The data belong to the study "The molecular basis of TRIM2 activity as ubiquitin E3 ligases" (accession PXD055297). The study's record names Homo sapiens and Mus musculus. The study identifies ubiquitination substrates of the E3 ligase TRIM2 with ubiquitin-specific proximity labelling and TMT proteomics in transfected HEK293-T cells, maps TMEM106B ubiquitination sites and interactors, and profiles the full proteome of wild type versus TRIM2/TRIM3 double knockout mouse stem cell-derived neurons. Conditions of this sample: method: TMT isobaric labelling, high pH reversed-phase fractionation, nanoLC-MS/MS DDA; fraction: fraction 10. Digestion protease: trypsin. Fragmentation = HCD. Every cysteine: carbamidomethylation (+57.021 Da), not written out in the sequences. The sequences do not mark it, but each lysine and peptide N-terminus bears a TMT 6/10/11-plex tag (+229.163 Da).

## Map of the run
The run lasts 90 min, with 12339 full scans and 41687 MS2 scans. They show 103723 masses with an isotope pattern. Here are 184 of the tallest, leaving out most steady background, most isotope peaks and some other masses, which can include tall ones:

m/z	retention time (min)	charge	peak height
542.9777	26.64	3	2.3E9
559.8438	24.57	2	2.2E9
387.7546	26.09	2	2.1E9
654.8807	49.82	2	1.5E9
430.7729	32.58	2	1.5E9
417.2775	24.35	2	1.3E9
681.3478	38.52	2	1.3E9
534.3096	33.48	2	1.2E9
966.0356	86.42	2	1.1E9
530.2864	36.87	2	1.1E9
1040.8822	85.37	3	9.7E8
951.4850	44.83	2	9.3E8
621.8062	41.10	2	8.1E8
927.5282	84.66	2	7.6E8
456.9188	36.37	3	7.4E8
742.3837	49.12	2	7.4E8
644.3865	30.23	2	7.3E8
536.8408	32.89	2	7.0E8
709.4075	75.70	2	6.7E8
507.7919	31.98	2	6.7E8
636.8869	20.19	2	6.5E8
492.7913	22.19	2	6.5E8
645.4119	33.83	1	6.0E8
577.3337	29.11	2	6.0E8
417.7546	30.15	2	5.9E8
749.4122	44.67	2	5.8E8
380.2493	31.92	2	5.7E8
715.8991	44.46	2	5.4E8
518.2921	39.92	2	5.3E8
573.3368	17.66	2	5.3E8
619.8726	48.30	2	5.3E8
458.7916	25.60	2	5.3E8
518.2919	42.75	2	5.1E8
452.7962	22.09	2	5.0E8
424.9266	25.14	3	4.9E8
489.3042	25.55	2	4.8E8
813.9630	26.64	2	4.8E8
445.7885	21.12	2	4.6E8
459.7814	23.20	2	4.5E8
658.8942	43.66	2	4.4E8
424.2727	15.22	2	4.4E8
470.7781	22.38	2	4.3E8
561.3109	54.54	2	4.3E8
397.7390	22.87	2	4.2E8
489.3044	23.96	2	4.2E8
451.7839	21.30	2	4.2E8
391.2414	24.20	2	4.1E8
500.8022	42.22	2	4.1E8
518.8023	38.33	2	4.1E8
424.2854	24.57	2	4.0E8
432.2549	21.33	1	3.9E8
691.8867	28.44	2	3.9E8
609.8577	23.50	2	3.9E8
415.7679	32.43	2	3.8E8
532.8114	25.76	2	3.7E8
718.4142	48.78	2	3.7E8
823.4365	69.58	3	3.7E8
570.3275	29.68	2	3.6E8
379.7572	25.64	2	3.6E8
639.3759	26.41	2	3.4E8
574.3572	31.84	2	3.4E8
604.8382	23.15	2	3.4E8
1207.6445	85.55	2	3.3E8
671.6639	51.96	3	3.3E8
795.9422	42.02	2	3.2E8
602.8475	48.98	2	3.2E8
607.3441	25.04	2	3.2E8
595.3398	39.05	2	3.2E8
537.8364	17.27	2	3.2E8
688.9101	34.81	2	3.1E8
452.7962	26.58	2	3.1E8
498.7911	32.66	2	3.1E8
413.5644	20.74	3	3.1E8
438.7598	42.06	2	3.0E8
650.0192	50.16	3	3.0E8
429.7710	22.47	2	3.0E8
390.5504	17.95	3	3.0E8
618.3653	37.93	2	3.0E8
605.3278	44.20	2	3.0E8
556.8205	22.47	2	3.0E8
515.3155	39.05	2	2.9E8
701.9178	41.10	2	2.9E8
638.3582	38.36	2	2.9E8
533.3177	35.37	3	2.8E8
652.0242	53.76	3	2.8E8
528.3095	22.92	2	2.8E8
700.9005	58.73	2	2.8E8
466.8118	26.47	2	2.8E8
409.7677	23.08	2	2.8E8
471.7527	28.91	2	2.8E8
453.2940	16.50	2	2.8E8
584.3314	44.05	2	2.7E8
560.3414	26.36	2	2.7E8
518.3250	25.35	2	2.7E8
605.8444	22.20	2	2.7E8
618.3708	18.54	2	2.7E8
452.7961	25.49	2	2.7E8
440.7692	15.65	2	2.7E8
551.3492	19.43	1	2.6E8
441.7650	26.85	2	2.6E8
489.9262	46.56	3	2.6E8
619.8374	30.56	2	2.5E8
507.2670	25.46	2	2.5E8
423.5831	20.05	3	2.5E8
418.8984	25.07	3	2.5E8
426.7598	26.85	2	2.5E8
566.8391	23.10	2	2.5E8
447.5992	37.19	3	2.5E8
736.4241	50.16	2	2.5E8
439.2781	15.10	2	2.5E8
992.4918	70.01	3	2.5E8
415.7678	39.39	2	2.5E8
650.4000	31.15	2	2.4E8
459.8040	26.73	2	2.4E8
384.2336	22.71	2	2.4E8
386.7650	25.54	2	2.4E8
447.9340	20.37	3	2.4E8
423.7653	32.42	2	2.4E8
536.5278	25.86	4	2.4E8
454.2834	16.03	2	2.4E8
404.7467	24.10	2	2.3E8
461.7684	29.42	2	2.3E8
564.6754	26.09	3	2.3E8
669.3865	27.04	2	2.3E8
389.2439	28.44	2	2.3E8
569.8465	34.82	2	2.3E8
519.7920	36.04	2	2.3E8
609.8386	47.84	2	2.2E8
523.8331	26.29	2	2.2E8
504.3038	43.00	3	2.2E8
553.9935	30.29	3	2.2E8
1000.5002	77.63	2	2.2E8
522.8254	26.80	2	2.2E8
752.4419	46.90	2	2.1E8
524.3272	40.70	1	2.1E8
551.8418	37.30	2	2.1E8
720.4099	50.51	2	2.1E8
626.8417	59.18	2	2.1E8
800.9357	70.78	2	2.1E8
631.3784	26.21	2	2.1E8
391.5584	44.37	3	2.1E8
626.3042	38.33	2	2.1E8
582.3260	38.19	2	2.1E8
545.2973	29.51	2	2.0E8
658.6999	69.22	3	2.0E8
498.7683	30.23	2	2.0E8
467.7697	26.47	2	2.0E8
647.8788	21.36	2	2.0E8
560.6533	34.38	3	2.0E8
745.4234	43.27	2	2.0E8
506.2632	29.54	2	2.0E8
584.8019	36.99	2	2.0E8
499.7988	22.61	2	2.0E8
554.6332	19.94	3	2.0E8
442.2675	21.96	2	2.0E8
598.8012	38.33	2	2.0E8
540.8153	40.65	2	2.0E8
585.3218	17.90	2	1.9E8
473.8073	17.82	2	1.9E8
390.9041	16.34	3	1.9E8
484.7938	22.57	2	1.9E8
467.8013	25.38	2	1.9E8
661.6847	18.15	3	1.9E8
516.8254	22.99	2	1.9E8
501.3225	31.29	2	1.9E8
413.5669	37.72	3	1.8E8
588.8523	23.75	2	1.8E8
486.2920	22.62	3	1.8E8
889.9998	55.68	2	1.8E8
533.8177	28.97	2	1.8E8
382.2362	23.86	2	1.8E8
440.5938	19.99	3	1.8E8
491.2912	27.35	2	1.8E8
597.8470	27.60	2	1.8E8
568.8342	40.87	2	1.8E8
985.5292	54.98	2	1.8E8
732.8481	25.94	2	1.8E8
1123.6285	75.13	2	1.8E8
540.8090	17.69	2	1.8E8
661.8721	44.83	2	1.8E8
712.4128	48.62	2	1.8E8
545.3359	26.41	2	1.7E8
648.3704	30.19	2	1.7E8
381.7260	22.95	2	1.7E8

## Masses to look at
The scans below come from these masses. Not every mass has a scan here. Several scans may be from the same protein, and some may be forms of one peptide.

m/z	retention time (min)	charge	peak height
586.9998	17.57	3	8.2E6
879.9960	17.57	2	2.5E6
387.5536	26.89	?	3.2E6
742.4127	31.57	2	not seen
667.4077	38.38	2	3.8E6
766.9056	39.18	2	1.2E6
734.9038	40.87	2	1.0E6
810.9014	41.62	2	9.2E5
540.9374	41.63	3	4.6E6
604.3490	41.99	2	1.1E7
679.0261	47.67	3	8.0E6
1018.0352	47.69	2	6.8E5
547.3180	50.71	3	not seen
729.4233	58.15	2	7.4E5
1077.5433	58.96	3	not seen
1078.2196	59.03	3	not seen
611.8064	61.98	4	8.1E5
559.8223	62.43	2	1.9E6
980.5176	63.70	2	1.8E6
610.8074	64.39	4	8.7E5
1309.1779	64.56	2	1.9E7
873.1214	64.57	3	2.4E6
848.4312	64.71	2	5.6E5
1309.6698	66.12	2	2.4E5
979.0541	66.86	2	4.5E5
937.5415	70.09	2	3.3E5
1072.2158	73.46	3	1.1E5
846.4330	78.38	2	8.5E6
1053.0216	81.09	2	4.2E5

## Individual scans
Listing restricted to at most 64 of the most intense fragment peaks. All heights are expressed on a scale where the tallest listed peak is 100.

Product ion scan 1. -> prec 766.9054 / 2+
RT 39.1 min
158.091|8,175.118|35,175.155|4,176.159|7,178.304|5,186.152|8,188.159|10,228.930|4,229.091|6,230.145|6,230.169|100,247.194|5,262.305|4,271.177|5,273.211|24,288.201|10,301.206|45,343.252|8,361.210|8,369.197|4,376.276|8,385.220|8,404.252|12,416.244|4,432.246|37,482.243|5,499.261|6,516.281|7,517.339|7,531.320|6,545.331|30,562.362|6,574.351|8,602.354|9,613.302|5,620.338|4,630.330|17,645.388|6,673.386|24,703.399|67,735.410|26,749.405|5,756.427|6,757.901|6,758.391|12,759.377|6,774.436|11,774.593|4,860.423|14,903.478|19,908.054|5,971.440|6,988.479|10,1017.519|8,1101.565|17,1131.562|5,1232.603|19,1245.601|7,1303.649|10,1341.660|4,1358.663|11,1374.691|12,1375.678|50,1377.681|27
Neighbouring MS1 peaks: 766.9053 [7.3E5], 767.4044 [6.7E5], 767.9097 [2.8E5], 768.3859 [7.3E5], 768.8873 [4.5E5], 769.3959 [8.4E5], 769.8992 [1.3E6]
Call: AMLQTENNNLR
Confidence: confident
Peak identities:
- 230.169: whole tag
- 301.206: b_1
- 432.246: b_2
- 175.118: y_1
- 545.331: b_3
- 673.386: b_4
- 273.211: a_1
- 1232.603: y_10
- 903.478: b_6
- 1101.565: y_9
- 630.330: y_5
- 860.423: y_7
- 404.252: a_2
- 758.391: precursor-NH3^2+
- 774.436: b_5
- 288.201: y_2
- 988.479: y_8
- 158.091: y_1-NH3
- 385.220: y_3-NH3
- 1017.519: b_7
- 517.339: a_3
- 516.281: y_4
- 1245.601: b_9
- 229.091: NN internal
- 759.377: y_6
- 499.261: y_4-NH3
- 757.901: precursor-H2O^2+
- 971.440: y_8-NH3
- 756.427: b_5-H2O
- 613.302: y_5-NH3
- 271.177: y_2-NH3
- 1131.562: b_8
- 1341.660: b_10-NH3

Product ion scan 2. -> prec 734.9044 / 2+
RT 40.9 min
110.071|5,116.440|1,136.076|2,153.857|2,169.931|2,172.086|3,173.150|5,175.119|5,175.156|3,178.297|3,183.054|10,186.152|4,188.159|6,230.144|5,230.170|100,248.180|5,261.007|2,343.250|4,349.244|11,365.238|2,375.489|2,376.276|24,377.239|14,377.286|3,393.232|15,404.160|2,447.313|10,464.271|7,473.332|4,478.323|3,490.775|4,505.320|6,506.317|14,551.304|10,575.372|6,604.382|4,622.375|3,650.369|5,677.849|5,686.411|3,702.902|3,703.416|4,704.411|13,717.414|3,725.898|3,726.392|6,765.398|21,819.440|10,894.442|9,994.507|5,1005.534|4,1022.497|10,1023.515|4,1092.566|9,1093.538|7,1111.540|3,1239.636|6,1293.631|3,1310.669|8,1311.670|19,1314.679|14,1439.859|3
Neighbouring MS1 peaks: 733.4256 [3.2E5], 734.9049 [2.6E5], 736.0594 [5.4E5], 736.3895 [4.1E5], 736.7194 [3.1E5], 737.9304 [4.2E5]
Call: FSSVDEQAK
Confidence: confident
Peak identities:
- 230.170: whole tag
- 376.276: y_1
- 765.398: b_5
- 377.239: b_1
- 704.411: y_4
- 349.244: a_1
- 1022.497: b_7
- 447.313: y_2
- 819.440: y_5
- 551.304: b_3
- 1092.566: y_8
- 894.442: b_6
- 464.271: b_2
- 1093.538: b_8
- 575.372: y_3
- 726.392: precursor-NH3^2+
- 994.507: a_7
- 650.369: b_4
- 1005.534: y_7
- 686.411: y_4-H2O
- 725.898: precursor-H2O^2+
- 622.375: a_4

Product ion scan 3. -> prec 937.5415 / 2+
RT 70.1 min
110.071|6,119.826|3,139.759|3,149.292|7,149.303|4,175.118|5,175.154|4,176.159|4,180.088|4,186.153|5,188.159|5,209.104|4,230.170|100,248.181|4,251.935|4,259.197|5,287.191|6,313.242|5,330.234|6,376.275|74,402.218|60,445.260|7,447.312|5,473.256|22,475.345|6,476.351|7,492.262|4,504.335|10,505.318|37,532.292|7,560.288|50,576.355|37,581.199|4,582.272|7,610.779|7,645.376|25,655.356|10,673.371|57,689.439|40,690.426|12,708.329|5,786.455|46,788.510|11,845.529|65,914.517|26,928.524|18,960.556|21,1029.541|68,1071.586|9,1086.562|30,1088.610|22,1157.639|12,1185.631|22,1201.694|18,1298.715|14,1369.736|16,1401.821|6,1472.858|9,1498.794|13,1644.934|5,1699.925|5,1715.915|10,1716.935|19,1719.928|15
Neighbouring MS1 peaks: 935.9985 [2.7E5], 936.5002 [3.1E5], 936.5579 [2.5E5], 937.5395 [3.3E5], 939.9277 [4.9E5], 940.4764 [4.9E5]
Call: GDASLLQDGVLAEK
Confidence: probable
Peak identities:
- 230.170: whole tag
- 376.275: y_1
- 1029.541: b_8
- 845.529: y_6
- 402.218: b_2
- 673.371: b_5
- 560.288: b_4
- 786.455: b_6
- 689.439: y_4
- 576.355: y_3
- 505.318: y_2
- 1086.562: b_9
- 914.517: b_7
- 645.376: a_5
- 1088.610: y_8
- 1185.631: b_10
- 473.256: b_3
- 960.556: y_7
- 1201.694: y_9
- 928.524: precursor-H2O^2+
- 1298.715: b_11
- 1498.794: b_13
- 1157.639: a_10
- 788.510: y_5
- 655.356: b_5-H2O
- 1071.586: y_8-NH3
- 1472.858: y_12
- 445.260: a_3
- 532.292: a_4
- 287.191: b_1
- 1401.821: y_11
- 259.197: a_1

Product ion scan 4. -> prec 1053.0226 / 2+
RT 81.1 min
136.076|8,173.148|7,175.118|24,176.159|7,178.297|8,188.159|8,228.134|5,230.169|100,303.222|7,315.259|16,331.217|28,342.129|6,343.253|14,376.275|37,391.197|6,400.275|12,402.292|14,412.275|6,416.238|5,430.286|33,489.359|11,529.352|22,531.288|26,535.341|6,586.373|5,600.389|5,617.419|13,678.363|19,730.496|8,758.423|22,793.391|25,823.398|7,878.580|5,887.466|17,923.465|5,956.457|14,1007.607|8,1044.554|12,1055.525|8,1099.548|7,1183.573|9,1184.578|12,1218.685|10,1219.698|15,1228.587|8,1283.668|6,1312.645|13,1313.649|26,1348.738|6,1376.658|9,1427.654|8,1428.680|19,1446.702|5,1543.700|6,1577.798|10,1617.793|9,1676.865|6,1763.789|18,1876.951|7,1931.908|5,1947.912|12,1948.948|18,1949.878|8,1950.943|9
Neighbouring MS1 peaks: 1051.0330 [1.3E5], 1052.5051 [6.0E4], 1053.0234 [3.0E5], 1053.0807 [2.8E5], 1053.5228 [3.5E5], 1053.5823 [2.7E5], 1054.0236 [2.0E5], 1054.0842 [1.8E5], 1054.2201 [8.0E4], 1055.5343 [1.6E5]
Call: LGYDDYVQVYEGLGER
Confidence: confident
Peak identities:
- 230.169: whole tag
- 531.288: y_5
- 793.391: b_5
- 175.118: y_1
- 1428.680: b_10-NH3
- 678.363: b_4
- 315.259: a_1
- 956.457: b_6
- 343.253: b_1
- 1312.645: y_11
- 1184.578: b_8 isotope
- 400.275: b_2
- 1183.573: b_8
- 1055.525: b_7
- 136.076: imm. Y
- 1427.654: y_12
- 823.398: y_7
- 391.197: YVQ internal
- 535.341: a_3
- 228.134: GLG internal

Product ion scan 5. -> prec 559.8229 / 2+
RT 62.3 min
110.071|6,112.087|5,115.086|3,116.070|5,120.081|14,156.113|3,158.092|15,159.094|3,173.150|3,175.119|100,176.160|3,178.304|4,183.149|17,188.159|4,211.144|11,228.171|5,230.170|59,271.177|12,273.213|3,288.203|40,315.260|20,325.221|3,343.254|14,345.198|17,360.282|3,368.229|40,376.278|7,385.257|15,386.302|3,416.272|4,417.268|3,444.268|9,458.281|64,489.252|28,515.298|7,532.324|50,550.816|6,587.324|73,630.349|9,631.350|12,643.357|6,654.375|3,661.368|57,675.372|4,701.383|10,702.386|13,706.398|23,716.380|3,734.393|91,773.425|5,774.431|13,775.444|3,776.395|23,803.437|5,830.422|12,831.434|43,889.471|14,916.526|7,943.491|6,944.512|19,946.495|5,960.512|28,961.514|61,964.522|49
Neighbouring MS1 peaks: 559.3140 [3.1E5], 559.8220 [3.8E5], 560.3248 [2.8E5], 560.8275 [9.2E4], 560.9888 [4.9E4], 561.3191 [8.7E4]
Call: IDEFPIR
Confidence: confident
Peak identities:
- 175.119: y_1
- 734.393: b_4
- 587.324: b_3
- 458.281: b_2
- 230.170: whole tag
- 661.368: y_5
- 532.324: y_4
- 288.203: y_2
- 368.229: y_3-NH3
- 776.395: y_6
- 706.398: a_4
- 315.260: a_1
- 183.149: PI-CO internal
- 158.092: y_1-NH3
- 385.257: y_3
- 120.081: imm. F
- 343.254: b_1
- 271.177: y_2-NH3
- 211.144: PI internal
- 515.298: y_4-NH3
- 550.816: precursor-H2O^2+
- 643.357: y_5-H2O
- 112.087: imm. R-NH3
- 159.094: y_1-NH3 isotope
- 716.380: b_4-H2O

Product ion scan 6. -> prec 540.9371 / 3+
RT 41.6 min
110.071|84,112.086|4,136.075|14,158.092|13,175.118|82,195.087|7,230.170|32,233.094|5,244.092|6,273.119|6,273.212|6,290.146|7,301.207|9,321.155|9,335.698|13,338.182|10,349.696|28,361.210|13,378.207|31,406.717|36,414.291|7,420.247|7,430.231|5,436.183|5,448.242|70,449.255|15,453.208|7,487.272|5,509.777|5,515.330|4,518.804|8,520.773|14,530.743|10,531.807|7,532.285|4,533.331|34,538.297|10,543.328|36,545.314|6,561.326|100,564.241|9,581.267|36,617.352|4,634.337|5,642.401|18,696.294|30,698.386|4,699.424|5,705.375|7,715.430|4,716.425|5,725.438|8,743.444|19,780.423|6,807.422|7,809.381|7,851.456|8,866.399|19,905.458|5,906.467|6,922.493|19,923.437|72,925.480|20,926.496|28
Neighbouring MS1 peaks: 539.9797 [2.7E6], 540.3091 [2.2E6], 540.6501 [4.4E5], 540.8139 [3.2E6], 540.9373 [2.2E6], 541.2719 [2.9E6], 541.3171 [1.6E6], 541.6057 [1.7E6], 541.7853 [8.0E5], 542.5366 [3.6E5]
Call: MSLHGGIDQYDR
Confidence: confident
Peak identities:
- 561.326: b_3
- 110.071: imm. H
- 175.118: y_1
- 448.242: b_2
- 581.267: y_4
- 406.717: b_6^2+
- 533.331: a_3
- 230.170: whole tag
- 378.207: b_5^2+
- 696.294: y_5
- 349.696: b_4^2+
- 866.399: y_7
- 136.075: imm. Y
- 520.773: b_8^2+
- 158.092: y_1-NH3
- 361.210: b_1
- 530.743: y_9^2+
- 338.182: SLH internal
- 564.241: y_4-NH3
- 420.247: a_2
- 453.208: y_3
- 195.087: HG internal
- 290.146: y_2
- 809.381: y_6
- 244.092: DQ internal
- 273.119: y_2-NH3
- 436.183: y_3-NH3
- 430.231: b_2-H2O
- 112.086: imm. R-NH3
- 698.386: b_4

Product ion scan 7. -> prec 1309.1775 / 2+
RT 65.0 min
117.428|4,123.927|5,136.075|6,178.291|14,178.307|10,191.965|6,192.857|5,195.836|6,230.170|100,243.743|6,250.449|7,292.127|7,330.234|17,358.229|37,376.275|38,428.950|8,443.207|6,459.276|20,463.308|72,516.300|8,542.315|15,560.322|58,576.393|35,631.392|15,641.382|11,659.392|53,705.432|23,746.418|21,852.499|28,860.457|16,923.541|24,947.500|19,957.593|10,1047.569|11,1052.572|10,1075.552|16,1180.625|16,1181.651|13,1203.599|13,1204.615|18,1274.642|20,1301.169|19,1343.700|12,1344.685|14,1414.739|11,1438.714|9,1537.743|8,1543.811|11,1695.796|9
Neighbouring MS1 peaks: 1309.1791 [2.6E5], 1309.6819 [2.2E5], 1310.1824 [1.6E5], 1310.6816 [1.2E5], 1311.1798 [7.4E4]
Call: QTTVSNSQQAYQEAFEISK
Confidence: confident
Peak identities:
- 230.170: whole tag
- 463.308: y_2
- 560.322: b_3
- 659.392: b_4
- 376.275: y_1
- 358.229: b_1
- 576.393: y_3
- 852.499: y_5
- 923.541: y_6
- 705.432: y_4
- 746.418: b_5
- 459.276: b_2
- 1274.642: b_10
- 947.500: b_7
- 330.234: a_1
- 1075.552: b_8
- 860.457: b_6
- 1180.625: y_8
- 542.315: b_3-H2O
- 631.392: a_4
- 1203.599: b_9
- 1343.700: y_9
- 1414.739: y_10
- 641.382: b_4-H2O
- 1052.572: y_7
- 292.127: YQ internal
- 136.075: imm. Y

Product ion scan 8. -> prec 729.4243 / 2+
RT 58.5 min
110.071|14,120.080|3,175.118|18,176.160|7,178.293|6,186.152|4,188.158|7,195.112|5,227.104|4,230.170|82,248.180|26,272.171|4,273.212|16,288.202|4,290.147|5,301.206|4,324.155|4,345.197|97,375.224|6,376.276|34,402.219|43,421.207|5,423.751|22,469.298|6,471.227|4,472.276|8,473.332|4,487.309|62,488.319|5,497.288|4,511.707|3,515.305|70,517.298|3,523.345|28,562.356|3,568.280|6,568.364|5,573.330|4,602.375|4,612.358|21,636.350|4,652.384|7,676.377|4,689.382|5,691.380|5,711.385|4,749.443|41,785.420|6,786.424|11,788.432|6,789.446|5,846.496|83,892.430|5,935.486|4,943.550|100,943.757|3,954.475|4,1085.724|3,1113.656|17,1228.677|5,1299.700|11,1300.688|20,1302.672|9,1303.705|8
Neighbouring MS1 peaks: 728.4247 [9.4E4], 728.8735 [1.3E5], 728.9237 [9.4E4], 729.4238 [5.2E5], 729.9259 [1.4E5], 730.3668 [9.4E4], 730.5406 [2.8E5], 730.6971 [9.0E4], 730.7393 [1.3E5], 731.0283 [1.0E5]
Call: N(deam)GLPPPEFK
Confidence: confident
Peak identities:
- 943.550: y_6
- 345.197: b_1
- 846.496: y_5
- 230.170: whole tag
- 515.305: b_3
- 487.309: a_3
- 402.219: b_2
- 749.443: y_4
- 376.276: y_1
- 523.345: y_2
- 423.751: y_5^2+
- 612.358: b_4
- 1113.656: y_8
- 472.276: y_6^2+
- 652.384: y_3
- 375.224: y_4^2+
- 568.280: PPPEF internal
- 421.207: PPPE internal
- 789.446: b_6-NH3
- 195.112: PP internal
- 227.104: PE internal
- 324.155: PPE internal
- 471.227: PPEF internal
- 497.288: b_3-H2O
- 120.080: imm. F

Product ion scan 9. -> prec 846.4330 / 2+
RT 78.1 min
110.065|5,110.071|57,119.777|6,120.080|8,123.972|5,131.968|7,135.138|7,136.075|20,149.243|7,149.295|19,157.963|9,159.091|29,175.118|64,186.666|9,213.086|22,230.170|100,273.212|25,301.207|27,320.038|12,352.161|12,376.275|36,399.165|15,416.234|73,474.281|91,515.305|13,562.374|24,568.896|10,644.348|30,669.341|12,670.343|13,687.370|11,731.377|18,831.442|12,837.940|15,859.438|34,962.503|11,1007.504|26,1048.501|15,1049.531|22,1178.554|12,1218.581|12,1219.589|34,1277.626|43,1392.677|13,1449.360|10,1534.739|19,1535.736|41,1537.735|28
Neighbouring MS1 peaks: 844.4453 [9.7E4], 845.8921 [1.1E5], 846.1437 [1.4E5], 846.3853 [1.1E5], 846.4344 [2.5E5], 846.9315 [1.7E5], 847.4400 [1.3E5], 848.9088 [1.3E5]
Call: ADVESQFPDWIR
Confidence: confident
Peak identities:
- 230.170: whole tag
- 474.281: y_3
- 416.234: b_2
- 175.118: y_1
- 859.438: b_6
- 644.348: b_4
- 159.091: imm. W
- 301.207: b_1
- 273.212: a_1
- 731.377: b_5
- 399.165: PDW internal
- 515.305: b_3
- 1218.581: b_9
- 831.442: a_6
- 669.341: y_5-NH3
- 120.080: imm. F

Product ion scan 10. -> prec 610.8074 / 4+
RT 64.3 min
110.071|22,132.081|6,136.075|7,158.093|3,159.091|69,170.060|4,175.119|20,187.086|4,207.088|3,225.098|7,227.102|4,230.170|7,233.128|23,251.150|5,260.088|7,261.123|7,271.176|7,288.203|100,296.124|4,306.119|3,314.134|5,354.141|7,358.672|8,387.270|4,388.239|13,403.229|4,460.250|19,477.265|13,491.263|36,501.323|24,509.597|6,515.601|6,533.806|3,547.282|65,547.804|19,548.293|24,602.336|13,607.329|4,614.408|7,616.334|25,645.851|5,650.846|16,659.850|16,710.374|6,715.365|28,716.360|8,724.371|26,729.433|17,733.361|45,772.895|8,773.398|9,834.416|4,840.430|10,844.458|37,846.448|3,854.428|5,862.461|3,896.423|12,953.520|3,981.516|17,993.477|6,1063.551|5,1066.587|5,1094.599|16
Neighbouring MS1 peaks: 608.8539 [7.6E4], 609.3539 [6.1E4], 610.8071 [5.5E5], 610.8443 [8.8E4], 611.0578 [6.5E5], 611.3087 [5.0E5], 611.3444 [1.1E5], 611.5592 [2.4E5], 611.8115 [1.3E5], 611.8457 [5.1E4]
Call: SALLDDHLHSEPYWSGDLR
Confidence: confident
Peak identities:
- 288.203: y_2
- 159.091: imm. W
- 547.282: y_5
- 733.361: y_6
- 844.458: b_6
- 491.263: b_7^2+
- 724.371: b_11^2+
- 616.334: b_9^2+
- 501.323: b_3
- 233.128: PY-CO internal
- 110.071: imm. H
- 175.119: y_1
- 460.250: y_4
- 547.804: b_8^2+
- 729.433: b_5
- 981.516: b_7
- 659.850: b_10^2+
- 650.846: b_10-H2O^2+
- 1094.599: b_8
- 388.239: b_2
- 896.423: y_7
- 773.398: b_12^2+ isotope
- 358.672: y_6-NH3^2+
- 772.895: b_12^2+
- 136.075: imm. Y
- 354.141: HSE internal
- 230.170: whole tag
- 260.088: SGD internal
- 225.098: HS internal
- 614.408: b_4
- 271.176: y_2-NH3
- 261.123: PY internal
- 993.477: y_8
- 515.601: b_12^3+
- 854.428: b_13^2+
- 314.134: SEP internal
- 251.150: HL internal
- 227.102: EP internal
- 607.329: b_9-H2O^2+
- 296.124: SEP-H2O internal
- 403.229: y_3
- 953.520: a_7
- 158.093: y_1-NH3
- 207.088: HS-H2O internal

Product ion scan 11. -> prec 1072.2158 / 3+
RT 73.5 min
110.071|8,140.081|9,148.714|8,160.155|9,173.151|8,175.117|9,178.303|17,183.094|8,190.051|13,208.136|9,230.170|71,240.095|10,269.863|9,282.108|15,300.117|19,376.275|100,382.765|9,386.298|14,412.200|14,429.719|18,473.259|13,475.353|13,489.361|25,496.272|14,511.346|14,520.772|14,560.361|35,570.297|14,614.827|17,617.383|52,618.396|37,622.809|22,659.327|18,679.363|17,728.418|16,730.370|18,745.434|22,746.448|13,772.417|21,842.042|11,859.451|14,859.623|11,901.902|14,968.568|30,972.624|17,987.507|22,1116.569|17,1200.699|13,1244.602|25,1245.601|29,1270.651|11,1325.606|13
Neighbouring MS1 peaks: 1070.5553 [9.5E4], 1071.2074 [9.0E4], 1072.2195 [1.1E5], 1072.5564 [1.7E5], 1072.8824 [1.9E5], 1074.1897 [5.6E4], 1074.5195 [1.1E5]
Call: EHYLSGAQEPDSMAGVIVEQVQGPSK
Confidence: probable
Peak identities:
- 376.275: y_1
- 230.170: whole tag
- 617.383: y_4
- 560.361: y_3
- 1245.601: b_9 isotope
- 1244.602: b_9
- 745.434: y_5
- 622.809: b_9^2+
- 987.507: b_7
- 772.417: b_4
- 300.117: PDS internal
- 659.327: b_3
- 728.418: y_5-NH3
- 282.108: PDS-H2O internal
- 496.272: b_2
- 859.451: b_5
- 110.071: imm. H

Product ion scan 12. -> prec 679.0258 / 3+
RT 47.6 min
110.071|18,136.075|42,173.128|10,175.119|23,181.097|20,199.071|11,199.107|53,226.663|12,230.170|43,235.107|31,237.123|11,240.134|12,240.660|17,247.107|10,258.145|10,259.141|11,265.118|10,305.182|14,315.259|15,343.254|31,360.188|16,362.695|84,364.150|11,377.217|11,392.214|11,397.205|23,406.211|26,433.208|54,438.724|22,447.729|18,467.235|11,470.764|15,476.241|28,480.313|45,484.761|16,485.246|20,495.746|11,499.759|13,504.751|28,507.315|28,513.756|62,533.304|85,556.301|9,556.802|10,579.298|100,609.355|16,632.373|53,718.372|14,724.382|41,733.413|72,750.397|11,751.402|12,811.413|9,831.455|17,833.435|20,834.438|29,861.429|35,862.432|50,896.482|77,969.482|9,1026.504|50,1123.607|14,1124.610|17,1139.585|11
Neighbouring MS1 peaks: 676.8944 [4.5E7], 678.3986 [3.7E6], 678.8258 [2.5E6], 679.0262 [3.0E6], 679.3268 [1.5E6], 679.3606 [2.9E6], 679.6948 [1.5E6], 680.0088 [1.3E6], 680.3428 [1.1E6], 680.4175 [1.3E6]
Call: IHEDSTGGIYTVGVTTR
Confidence: confident
Peak identities:
- 533.304: y_5
- 362.695: b_4^2+
- 896.482: y_8
- 733.413: y_7
- 513.756: b_8^2+
- 632.373: y_6
- 1026.504: b_8
- 480.313: b_2
- 230.170: whole tag
- 136.075: imm. Y
- 724.382: b_4
- 343.254: b_1
- 504.751: b_8-H2O^2+
- 476.241: b_7-H2O^2+
- 406.211: b_5^2+
- 397.205: b_5-H2O^2+
- 175.119: y_1
- 485.246: b_7^2+
- 110.071: imm. H
- 447.729: b_6-H2O^2+
- 1124.610: y_11 isotope
- 240.660: b_2^2+
- 609.355: b_3
- 360.188: y_3-NH3
- 315.259: a_1
- 1123.607: y_11
- 305.182: b_3^2+
- 240.134: TVG-H2O internal
- 259.141: y_2-NH3
- 237.123: YT-CO internal
- 377.217: y_3
- 1139.585: b_9
- 247.107: YT-H2O internal
- 258.145: TVG internal
- 265.118: YT internal
- 811.413: b_5
- 969.482: b_7

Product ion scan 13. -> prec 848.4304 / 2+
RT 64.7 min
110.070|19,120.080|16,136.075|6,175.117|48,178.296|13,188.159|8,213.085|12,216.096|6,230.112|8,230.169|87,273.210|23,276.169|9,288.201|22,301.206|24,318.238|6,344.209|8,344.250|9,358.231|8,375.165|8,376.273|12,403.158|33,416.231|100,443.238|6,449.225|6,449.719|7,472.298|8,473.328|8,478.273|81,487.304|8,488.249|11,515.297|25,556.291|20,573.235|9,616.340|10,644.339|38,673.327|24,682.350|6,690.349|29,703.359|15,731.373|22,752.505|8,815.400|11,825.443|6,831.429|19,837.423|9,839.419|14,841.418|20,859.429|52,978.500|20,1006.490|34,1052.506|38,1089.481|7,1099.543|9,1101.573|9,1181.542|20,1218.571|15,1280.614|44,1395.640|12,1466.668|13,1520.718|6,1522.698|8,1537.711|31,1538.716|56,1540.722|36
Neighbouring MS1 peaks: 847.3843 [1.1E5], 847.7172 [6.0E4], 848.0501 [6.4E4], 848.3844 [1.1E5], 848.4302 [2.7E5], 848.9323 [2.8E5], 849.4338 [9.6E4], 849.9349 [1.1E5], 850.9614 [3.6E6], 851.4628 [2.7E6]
Relative to scan 9, the neutral mass is about 3.99 Da heavier. Recurring here: that scan's b_1, b_2, b_3, b_4, b_5, b_6, b_9 and y_1. Shifted by that mass: that scan's y_3 to 478.273.
Call: ADVESQFPDW(kyn)IR
Confidence: probable
Peak identities:
- 416.231: b_2
- 230.169: whole tag
- 478.273: y_3
- 859.429: b_6
- 175.117: y_1
- 1280.614: y_10
- 1052.506: y_8
- 644.339: b_4
- 1006.490: b_7
- 403.158: PDW(kyn) internal
- 690.349: y_5
- 515.297: b_3
- 301.206: b_1
- 673.327: y_5-NH3
- 273.210: a_1
- 288.201: y_2
- 731.373: b_5
- 978.500: a_7
- 841.418: b_6-H2O
- 1181.542: y_9
- 831.429: a_6
- 120.080: imm. F
- 1218.571: b_9
- 839.419: precursor-H2O^2+
- 213.085: PD internal
- 1395.640: y_11
- 616.340: a_4
- 837.423: y_6
- 487.304: a_3
- 216.096: SQ internal

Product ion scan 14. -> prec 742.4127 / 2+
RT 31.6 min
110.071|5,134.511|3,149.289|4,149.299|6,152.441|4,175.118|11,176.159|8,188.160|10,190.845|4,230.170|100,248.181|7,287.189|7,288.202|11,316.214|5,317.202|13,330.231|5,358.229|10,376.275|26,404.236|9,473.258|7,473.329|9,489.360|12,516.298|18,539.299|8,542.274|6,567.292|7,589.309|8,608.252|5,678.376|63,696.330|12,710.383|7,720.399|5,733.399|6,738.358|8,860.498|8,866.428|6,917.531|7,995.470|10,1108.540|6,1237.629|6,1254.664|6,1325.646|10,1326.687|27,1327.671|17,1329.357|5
Call: SSYGNQELK
Confidence: confident
Peak identities:
- 230.170: whole tag
- 376.275: y_1
- 317.202: b_1
- 489.360: y_2
- 995.470: b_7
- 404.236: b_2
- 738.358: b_5
- 860.498: y_5
- 539.299: a_3
- 917.531: y_6
- 567.292: b_3
- 1108.540: b_8
- 733.399: precursor-H2O^2+
- 866.428: b_6

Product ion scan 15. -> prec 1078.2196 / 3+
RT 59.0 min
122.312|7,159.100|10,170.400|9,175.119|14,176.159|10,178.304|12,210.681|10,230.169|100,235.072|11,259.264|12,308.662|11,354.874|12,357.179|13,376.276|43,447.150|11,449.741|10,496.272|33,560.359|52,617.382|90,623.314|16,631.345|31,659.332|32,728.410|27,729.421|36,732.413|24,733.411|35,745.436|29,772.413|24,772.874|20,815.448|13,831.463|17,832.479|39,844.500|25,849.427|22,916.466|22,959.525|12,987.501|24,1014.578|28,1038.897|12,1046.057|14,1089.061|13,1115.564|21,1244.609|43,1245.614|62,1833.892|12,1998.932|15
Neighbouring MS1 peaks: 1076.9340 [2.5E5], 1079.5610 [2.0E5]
Call: EHYLSGAQEPDSM(ox)AGVIVEQVQGPSK with an M+2 precursor
Confidence: probable
Peak identities:
- 230.169: whole tag
- 617.382: y_4
- 1245.614: b_9 isotope
- 560.359: y_3
- 376.276: y_1
- 1244.609: b_9
- 496.272: b_2
- 659.332: b_3
- 631.345: a_3
- 745.436: y_5
- 728.410: y_5-NH3
- 844.500: y_6
- 987.501: b_7
- 772.413: b_4
- 916.466: b_6
- 1115.564: b_8
- 235.072: SM(ox) internal
- 447.150: PDSM(ox) internal
- 449.741: b_6-H2O^2+

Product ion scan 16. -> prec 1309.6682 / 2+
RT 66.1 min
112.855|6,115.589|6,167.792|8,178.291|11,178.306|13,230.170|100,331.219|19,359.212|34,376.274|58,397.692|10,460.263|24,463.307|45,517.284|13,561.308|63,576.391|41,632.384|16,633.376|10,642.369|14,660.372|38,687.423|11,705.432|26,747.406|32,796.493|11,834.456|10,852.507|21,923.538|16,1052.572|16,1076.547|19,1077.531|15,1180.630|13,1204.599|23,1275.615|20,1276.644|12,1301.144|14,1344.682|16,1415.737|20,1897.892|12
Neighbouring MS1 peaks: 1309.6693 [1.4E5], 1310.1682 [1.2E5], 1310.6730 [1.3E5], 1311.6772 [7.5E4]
Against scan 7, this peptide measures about 0.98 Da heavier. Recurring here: that scan's y_1, y_2, y_3, y_4, y_5, y_6, y_7 and y_8. Moved by the same mass: that scan's b_1 to 359.212, b_2 to 460.263, b_3 to 561.308, b_4 to 660.372, b_5 to 747.406.
Call: Q(deam)TTVSNSQQAYQEAFEISK
Confidence: confident
Peak identities:
- 230.170: whole tag
- 561.308: b_3
- 376.274: y_1
- 463.307: y_2
- 576.391: y_3
- 660.372: b_4
- 359.212: b_1
- 747.406: b_5
- 705.432: y_4
- 460.263: b_2
- 1204.599: b_9
- 852.507: y_5
- 331.219: a_1
- 1076.547: b_8
- 632.384: a_4
- 1052.572: y_7
- 923.538: y_6
- 1301.144: precursor-NH3^2+
- 642.369: b_4-H2O
- 1180.630: y_8
- 687.423: y_4-H2O

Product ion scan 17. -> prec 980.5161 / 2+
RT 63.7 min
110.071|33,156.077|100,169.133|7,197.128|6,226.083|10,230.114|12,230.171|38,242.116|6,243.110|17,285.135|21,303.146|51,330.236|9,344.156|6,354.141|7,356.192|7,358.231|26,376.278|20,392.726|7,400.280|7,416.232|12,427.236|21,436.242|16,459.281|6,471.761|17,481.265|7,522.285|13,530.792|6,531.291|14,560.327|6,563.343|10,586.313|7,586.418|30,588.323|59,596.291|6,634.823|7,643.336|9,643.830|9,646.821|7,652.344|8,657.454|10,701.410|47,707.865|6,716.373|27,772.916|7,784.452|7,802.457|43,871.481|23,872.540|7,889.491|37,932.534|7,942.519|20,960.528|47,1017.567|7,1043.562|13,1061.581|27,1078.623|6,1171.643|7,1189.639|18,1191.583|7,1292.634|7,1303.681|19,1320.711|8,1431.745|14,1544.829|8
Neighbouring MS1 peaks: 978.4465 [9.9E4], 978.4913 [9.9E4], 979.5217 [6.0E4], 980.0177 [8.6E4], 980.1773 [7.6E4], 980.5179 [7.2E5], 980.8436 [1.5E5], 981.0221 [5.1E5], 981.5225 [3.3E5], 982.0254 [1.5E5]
Call: QTEITSATQNQLLFH
Confidence: confident
Peak identities:
- 156.077: y_1
- 588.323: b_3
- 303.146: y_2
- 960.528: b_7
- 701.410: b_4
- 802.457: b_5
- 230.171: whole tag
- 889.491: b_6
- 110.071: imm. H
- 1061.581: b_8
- 358.231: b_1
- 871.481: b_6-H2O
- 285.135: y_2-H2O
- 942.519: b_7-H2O
- 1303.681: b_10
- 1189.639: b_9
- 243.110: QN internal
- 1431.745: b_11
- 1043.562: b_8-H2O
- 416.232: y_3
- 230.114: TQ internal
- 330.236: a_1
- 1544.829: b_12
- 784.452: b_5-H2O
- 932.534: a_7
- 459.281: b_2
- 560.327: a_3

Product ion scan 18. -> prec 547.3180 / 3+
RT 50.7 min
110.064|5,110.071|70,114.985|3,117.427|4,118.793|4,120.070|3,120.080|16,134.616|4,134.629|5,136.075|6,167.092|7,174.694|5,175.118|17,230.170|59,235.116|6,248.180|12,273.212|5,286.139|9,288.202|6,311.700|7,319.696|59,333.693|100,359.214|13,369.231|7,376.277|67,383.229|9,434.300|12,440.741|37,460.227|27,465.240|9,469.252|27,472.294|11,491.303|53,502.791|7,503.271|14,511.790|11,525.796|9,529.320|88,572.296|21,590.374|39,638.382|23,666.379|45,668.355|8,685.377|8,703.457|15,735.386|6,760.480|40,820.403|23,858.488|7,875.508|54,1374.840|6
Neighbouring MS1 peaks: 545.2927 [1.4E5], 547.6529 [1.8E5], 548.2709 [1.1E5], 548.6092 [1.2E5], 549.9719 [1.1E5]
Call: ELGHVN(deam)GLVDK
Confidence: confident
Peak identities:
- 333.693: b_4^2+
- 529.320: b_3
- 110.071: imm. H
- 376.277: y_1
- 230.170: whole tag
- 875.508: y_6
- 491.303: y_2
- 666.379: b_4
- 760.480: y_5
- 590.374: y_3
- 440.741: b_6^2+
- 469.252: b_7^2+
- 638.382: a_4
- 703.457: y_4
- 359.214: b_1
- 472.294: b_2
- 286.139: N(deam)GL internal
- 525.796: b_8^2+
- 383.229: b_5^2+

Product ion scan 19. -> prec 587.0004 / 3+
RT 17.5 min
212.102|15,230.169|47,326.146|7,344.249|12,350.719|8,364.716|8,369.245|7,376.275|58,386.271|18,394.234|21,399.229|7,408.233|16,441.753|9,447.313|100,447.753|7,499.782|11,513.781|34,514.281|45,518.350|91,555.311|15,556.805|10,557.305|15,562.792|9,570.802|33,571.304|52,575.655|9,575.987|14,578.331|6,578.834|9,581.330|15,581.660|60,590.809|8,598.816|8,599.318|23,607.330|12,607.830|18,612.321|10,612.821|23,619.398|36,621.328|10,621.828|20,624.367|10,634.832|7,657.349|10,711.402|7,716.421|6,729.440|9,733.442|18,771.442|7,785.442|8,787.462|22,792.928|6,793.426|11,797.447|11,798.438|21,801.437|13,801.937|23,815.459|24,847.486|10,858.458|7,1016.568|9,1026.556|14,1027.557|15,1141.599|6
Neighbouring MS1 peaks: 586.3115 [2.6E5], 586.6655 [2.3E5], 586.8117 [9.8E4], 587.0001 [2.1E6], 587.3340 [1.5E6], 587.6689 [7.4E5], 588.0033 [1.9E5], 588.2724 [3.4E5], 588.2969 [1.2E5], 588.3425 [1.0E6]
Call: RPSASSPNNTAAK
Confidence: confident
Peak identities:
- 447.313: y_2
- 518.350: y_3
- 376.275: y_1
- 230.169: whole tag
- 619.398: y_4
- 513.781: b_8^2+
- 570.802: b_9^2+
- 815.459: b_6
- 787.462: a_6
- 798.438: b_6-NH3
- 386.271: b_1
- 733.442: y_5
- 408.233: b_6^2+
- 212.102: PN internal
- 581.330: precursor-NH3^3+
- 1027.557: b_8 isotope
- 1026.556: b_8
- 797.447: b_6-H2O
- 612.321: b_10-H2O^2+
- 847.486: y_6
- 624.367: b_4-NH3
- 621.328: b_10^2+
- 364.716: b_5^2+
- 399.229: b_6-H2O^2+
- 447.753: b_7-H2O^2+
- 711.402: b_5-NH3
- 326.146: PNN internal
- 716.421: y_5-NH3

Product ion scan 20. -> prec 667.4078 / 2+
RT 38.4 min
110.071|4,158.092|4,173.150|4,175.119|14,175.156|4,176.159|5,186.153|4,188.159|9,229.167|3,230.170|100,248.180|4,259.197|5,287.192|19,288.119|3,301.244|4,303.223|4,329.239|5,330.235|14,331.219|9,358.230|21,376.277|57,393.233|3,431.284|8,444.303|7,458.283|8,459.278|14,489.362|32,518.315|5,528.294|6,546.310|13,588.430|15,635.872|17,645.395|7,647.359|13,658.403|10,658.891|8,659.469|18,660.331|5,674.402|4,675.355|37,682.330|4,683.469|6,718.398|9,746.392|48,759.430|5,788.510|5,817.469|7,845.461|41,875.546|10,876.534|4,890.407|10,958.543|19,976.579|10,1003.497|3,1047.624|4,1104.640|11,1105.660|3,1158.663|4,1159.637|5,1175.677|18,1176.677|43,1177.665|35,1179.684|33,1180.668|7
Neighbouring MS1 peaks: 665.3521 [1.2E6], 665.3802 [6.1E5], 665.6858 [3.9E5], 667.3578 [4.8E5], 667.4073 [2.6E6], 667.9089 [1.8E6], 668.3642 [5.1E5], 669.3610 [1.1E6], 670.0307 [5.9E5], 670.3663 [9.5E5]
Call: GATSEAVLK
Confidence: confident
Peak identities:
- 230.170: whole tag
- 376.277: y_1
- 746.392: b_6
- 845.461: b_7
- 675.355: b_5
- 489.362: y_2
- 358.230: b_2
- 958.543: b_8
- 287.192: b_1
- 659.469: y_4
- 588.430: y_3
- 459.278: b_3
- 330.235: y_4^2+
- 546.310: b_4
- 647.359: a_5
- 658.403: precursor-H2O^2+
- 875.546: y_6
- 718.398: a_6
- 431.284: a_3
- 658.891: precursor-NH3^2+
- 817.469: a_7
- 528.294: b_4-H2O
- 518.315: a_4
- 259.197: a_1
- 788.510: y_5
- 1047.624: y_8
- 288.119: SEA internal

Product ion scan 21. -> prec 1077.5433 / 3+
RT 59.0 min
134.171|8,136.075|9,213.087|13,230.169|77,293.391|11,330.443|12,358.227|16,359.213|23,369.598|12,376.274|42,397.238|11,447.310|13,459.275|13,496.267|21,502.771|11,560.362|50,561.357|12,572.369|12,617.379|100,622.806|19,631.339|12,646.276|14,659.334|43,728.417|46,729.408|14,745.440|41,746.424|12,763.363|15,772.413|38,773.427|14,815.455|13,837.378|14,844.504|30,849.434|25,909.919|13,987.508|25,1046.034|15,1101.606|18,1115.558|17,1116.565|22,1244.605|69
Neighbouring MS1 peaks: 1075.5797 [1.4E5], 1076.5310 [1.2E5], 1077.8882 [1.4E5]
Compared with scan 11, the neutral mass is about 15.98 Da heavier. Recurring here: that scan's b_4, b_7, b_9, b_9^2+, y_1, y_3, y_4 and y_5.
Call: EHYLSGAQEPDSM(ox)AGVIVEQVQGPSK
Confidence: probable
Peak identities:
- 617.379: y_4
- 230.169: whole tag
- 1244.605: b_9
- 560.362: y_3
- 728.417: y_5-NH3
- 659.334: b_3
- 376.274: y_1
- 745.440: y_5
- 772.413: b_4
- 844.504: y_6
- 987.508: b_7
- 359.213: b_1
- 1116.565: b_8 isotope
- 496.267: b_2
- 622.806: b_9^2+
- 1101.606: y_8
- 1115.558: b_8
- 763.363: b_12-H2O^2+
- 213.087: PD internal
- 909.919: b_15^2+
- 631.339: a_3
- 136.075: imm. Y

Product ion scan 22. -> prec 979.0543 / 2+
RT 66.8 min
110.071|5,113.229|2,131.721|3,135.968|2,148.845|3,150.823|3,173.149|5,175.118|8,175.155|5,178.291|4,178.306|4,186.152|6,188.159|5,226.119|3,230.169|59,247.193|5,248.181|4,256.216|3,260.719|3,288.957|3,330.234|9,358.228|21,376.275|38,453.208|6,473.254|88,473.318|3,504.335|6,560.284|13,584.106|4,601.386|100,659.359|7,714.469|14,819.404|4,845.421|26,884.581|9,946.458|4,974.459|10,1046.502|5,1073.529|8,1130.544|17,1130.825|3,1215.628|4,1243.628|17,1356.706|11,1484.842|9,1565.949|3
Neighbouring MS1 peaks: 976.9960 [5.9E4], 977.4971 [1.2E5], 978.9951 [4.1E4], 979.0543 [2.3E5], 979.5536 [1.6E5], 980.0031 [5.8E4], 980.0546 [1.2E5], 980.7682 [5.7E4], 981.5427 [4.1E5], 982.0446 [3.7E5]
Call: QN(deam)SVADEVGLLPQK
Confidence: confident
Peak identities:
- 601.386: y_3
- 473.254: b_2
- 230.169: whole tag
- 376.275: y_1
- 845.421: b_6
- 358.228: b_1
- 1243.628: b_10
- 1130.544: b_9
- 714.469: y_4
- 560.284: b_3
- 1356.706: b_11
- 974.459: b_7
- 1484.842: y_12
- 884.581: y_6
- 330.234: a_1
- 1073.529: b_8
- 659.359: b_4
- 504.335: y_2
- 226.119: PQ internal

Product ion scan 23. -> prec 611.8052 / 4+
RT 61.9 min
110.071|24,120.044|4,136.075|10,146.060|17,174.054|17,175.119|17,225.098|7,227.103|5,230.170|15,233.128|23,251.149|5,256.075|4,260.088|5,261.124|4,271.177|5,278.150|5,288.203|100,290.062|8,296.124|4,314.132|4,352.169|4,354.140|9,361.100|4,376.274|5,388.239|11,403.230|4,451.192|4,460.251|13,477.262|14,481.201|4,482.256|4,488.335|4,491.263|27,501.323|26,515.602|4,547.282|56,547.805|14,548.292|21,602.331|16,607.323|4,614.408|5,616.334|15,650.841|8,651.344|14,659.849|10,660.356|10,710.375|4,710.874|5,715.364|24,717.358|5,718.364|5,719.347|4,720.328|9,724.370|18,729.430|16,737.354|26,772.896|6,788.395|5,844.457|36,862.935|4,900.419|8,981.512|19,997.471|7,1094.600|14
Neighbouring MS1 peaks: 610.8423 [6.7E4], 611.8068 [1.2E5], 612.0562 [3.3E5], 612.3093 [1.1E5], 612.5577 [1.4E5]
Compared with scan 10, this peptide measures about 3.99 Da heavier. Recurring here: scan 10's b_11^2+, b_12^2+, b_12^3+, y_1, y_2, y_3, y_4 and y_5. Shifted by that mass: that scan's y_6 to 737.354, y_7 to 900.419, y_8 to 997.471.
Call: SALLDDHLHSEPYW(kyn)SGDLR
Confidence: probable
Peak identities:
- 288.203: y_2
- 547.282: y_5
- 844.457: b_6
- 491.263: b_7^2+
- 737.354: y_6
- 501.323: b_3
- 715.364: b_11-H2O^2+
- 110.071: imm. H
- 233.128: PY-CO internal
- 981.512: b_7
- 724.370: b_11^2+
- 175.119: y_1
- 729.430: b_5
- 616.334: b_9^2+
- 230.170: whole tag
- 547.805: b_8^2+
- 1094.600: b_8
- 460.251: y_4
- 388.239: b_2
- 660.356: b_10^2+ isotope
- 136.075: imm. Y
- 659.849: b_10^2+
- 354.140: HSE internal
- 720.328: y_6-NH3
- 650.841: b_10-H2O^2+
- 900.419: y_7
- 225.098: HS internal
- 997.471: y_8
- 772.896: b_12^2+
- 227.103: EP internal
- 614.408: b_4
- 260.088: SGD internal
- 271.177: y_2-NH3
- 251.149: HL internal
- 719.347: y_6-H2O
- 403.230: y_3
- 296.124: SEP-H2O internal
- 261.124: PY internal
- 314.132: SEP internal
- 607.323: b_9-H2O^2+
- 451.192: HSEP internal
- 481.201: LDDH internal
- 515.602: b_12^3+
- 482.256: b_7-H2O^2+

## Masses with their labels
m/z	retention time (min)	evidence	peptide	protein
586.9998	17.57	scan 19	RPSASSPNNTAAK	Phf2
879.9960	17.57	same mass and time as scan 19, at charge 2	RPSASSPNNTAAK	Phf2
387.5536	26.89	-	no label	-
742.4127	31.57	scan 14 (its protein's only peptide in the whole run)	SSYGNQELK	Agpat3 (rests on one peptide)
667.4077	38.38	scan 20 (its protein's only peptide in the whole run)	GATSEAVLK	Tyw3 (rests on one peptide)
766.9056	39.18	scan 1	AMLQTENNNLR	Kif21a
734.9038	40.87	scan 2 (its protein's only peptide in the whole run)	FSSVDEQAK	Myo9a (rests on one peptide)
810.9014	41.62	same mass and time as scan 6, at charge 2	MSLHGGIDQYDR	Ddx46
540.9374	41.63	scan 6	MSLHGGIDQYDR	Ddx46
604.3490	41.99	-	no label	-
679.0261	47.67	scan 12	IHEDSTGGIYTVGVTTR	Kif21a
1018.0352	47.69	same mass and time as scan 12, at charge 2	IHEDSTGGIYTVGVTTR	Kif21a
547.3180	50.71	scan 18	ELGHVN(deam)GLVDK	Phf12
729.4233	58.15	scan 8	N(deam)GLPPPEFK	Kif21a
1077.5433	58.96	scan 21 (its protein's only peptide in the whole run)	EHYLSGAQEPDSM(ox)AGVIVEQVQGPSK	Plxna3 (rests on one peptide)
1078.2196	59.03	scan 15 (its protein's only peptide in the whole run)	EHYLSGAQEPDSM(ox)AGVIVEQVQGPSK with an M+2 precursor	Plxna3 (rests on one peptide)
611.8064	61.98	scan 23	SALLDDHLHSEPYW(kyn)SGDLR	Sun2
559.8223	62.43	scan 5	IDEFPIR	Phf2
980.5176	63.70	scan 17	QTEITSATQNQLLFH	Kif21a
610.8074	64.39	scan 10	SALLDDHLHSEPYWSGDLR	Sun2
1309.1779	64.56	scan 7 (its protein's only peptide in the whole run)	QTTVSNSQQAYQEAFEISK	Ywhab (rests on one peptide)
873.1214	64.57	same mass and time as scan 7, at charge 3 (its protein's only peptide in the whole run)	QTTVSNSQQAYQEAFEISK	Ywhab (rests on one peptide)
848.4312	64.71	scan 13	ADVESQFPDW(kyn)IR	Sun2
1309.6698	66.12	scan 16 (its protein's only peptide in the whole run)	Q(deam)TTVSNSQQAYQEAFEISK	Ywhab (rests on one peptide)
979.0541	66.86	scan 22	QN(deam)SVADEVGLLPQK	Sun2
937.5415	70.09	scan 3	GDASLLQDGVLAEK	Phf12
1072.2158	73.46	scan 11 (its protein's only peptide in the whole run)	EHYLSGAQEPDSMAGVIVEQVQGPSK	Plxna3 (rests on one peptide)
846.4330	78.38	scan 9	ADVESQFPDWIR	Sun2
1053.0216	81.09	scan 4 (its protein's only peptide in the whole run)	LGYDDYVQVYEGLGER	LRP3 (rests on one peptide)

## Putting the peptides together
- Scans 1, 8, 12 and 17: 4 peptides of Kinesin-like protein KIF21A (Kif21a, Q9QXL2). These scans cover residues 135-143, 177-193, 426-436 and 1073-1087 of its 1672 residues.
- Scans 3 and 18: 2 peptides of PHD finger protein 12 (Phf12, Q5SPL2). These scans cover residues 114-124 and 973-986 of its 1003 residues.
- Scans 5 and 19: 2 peptides of Lysine-specific demethylase PHF2 (Phf2, Q9WTU0). These scans cover residues 684-690 and 1055-1067 of its 1096 residues.
- Scans 9, 10, 13, 22 and 23: 3 peptides of SUN domain-containing protein 2 (Sun2, Q8BJS4). These scans cover residues 92-110, 446-459 and 465-476 of its 731 residues.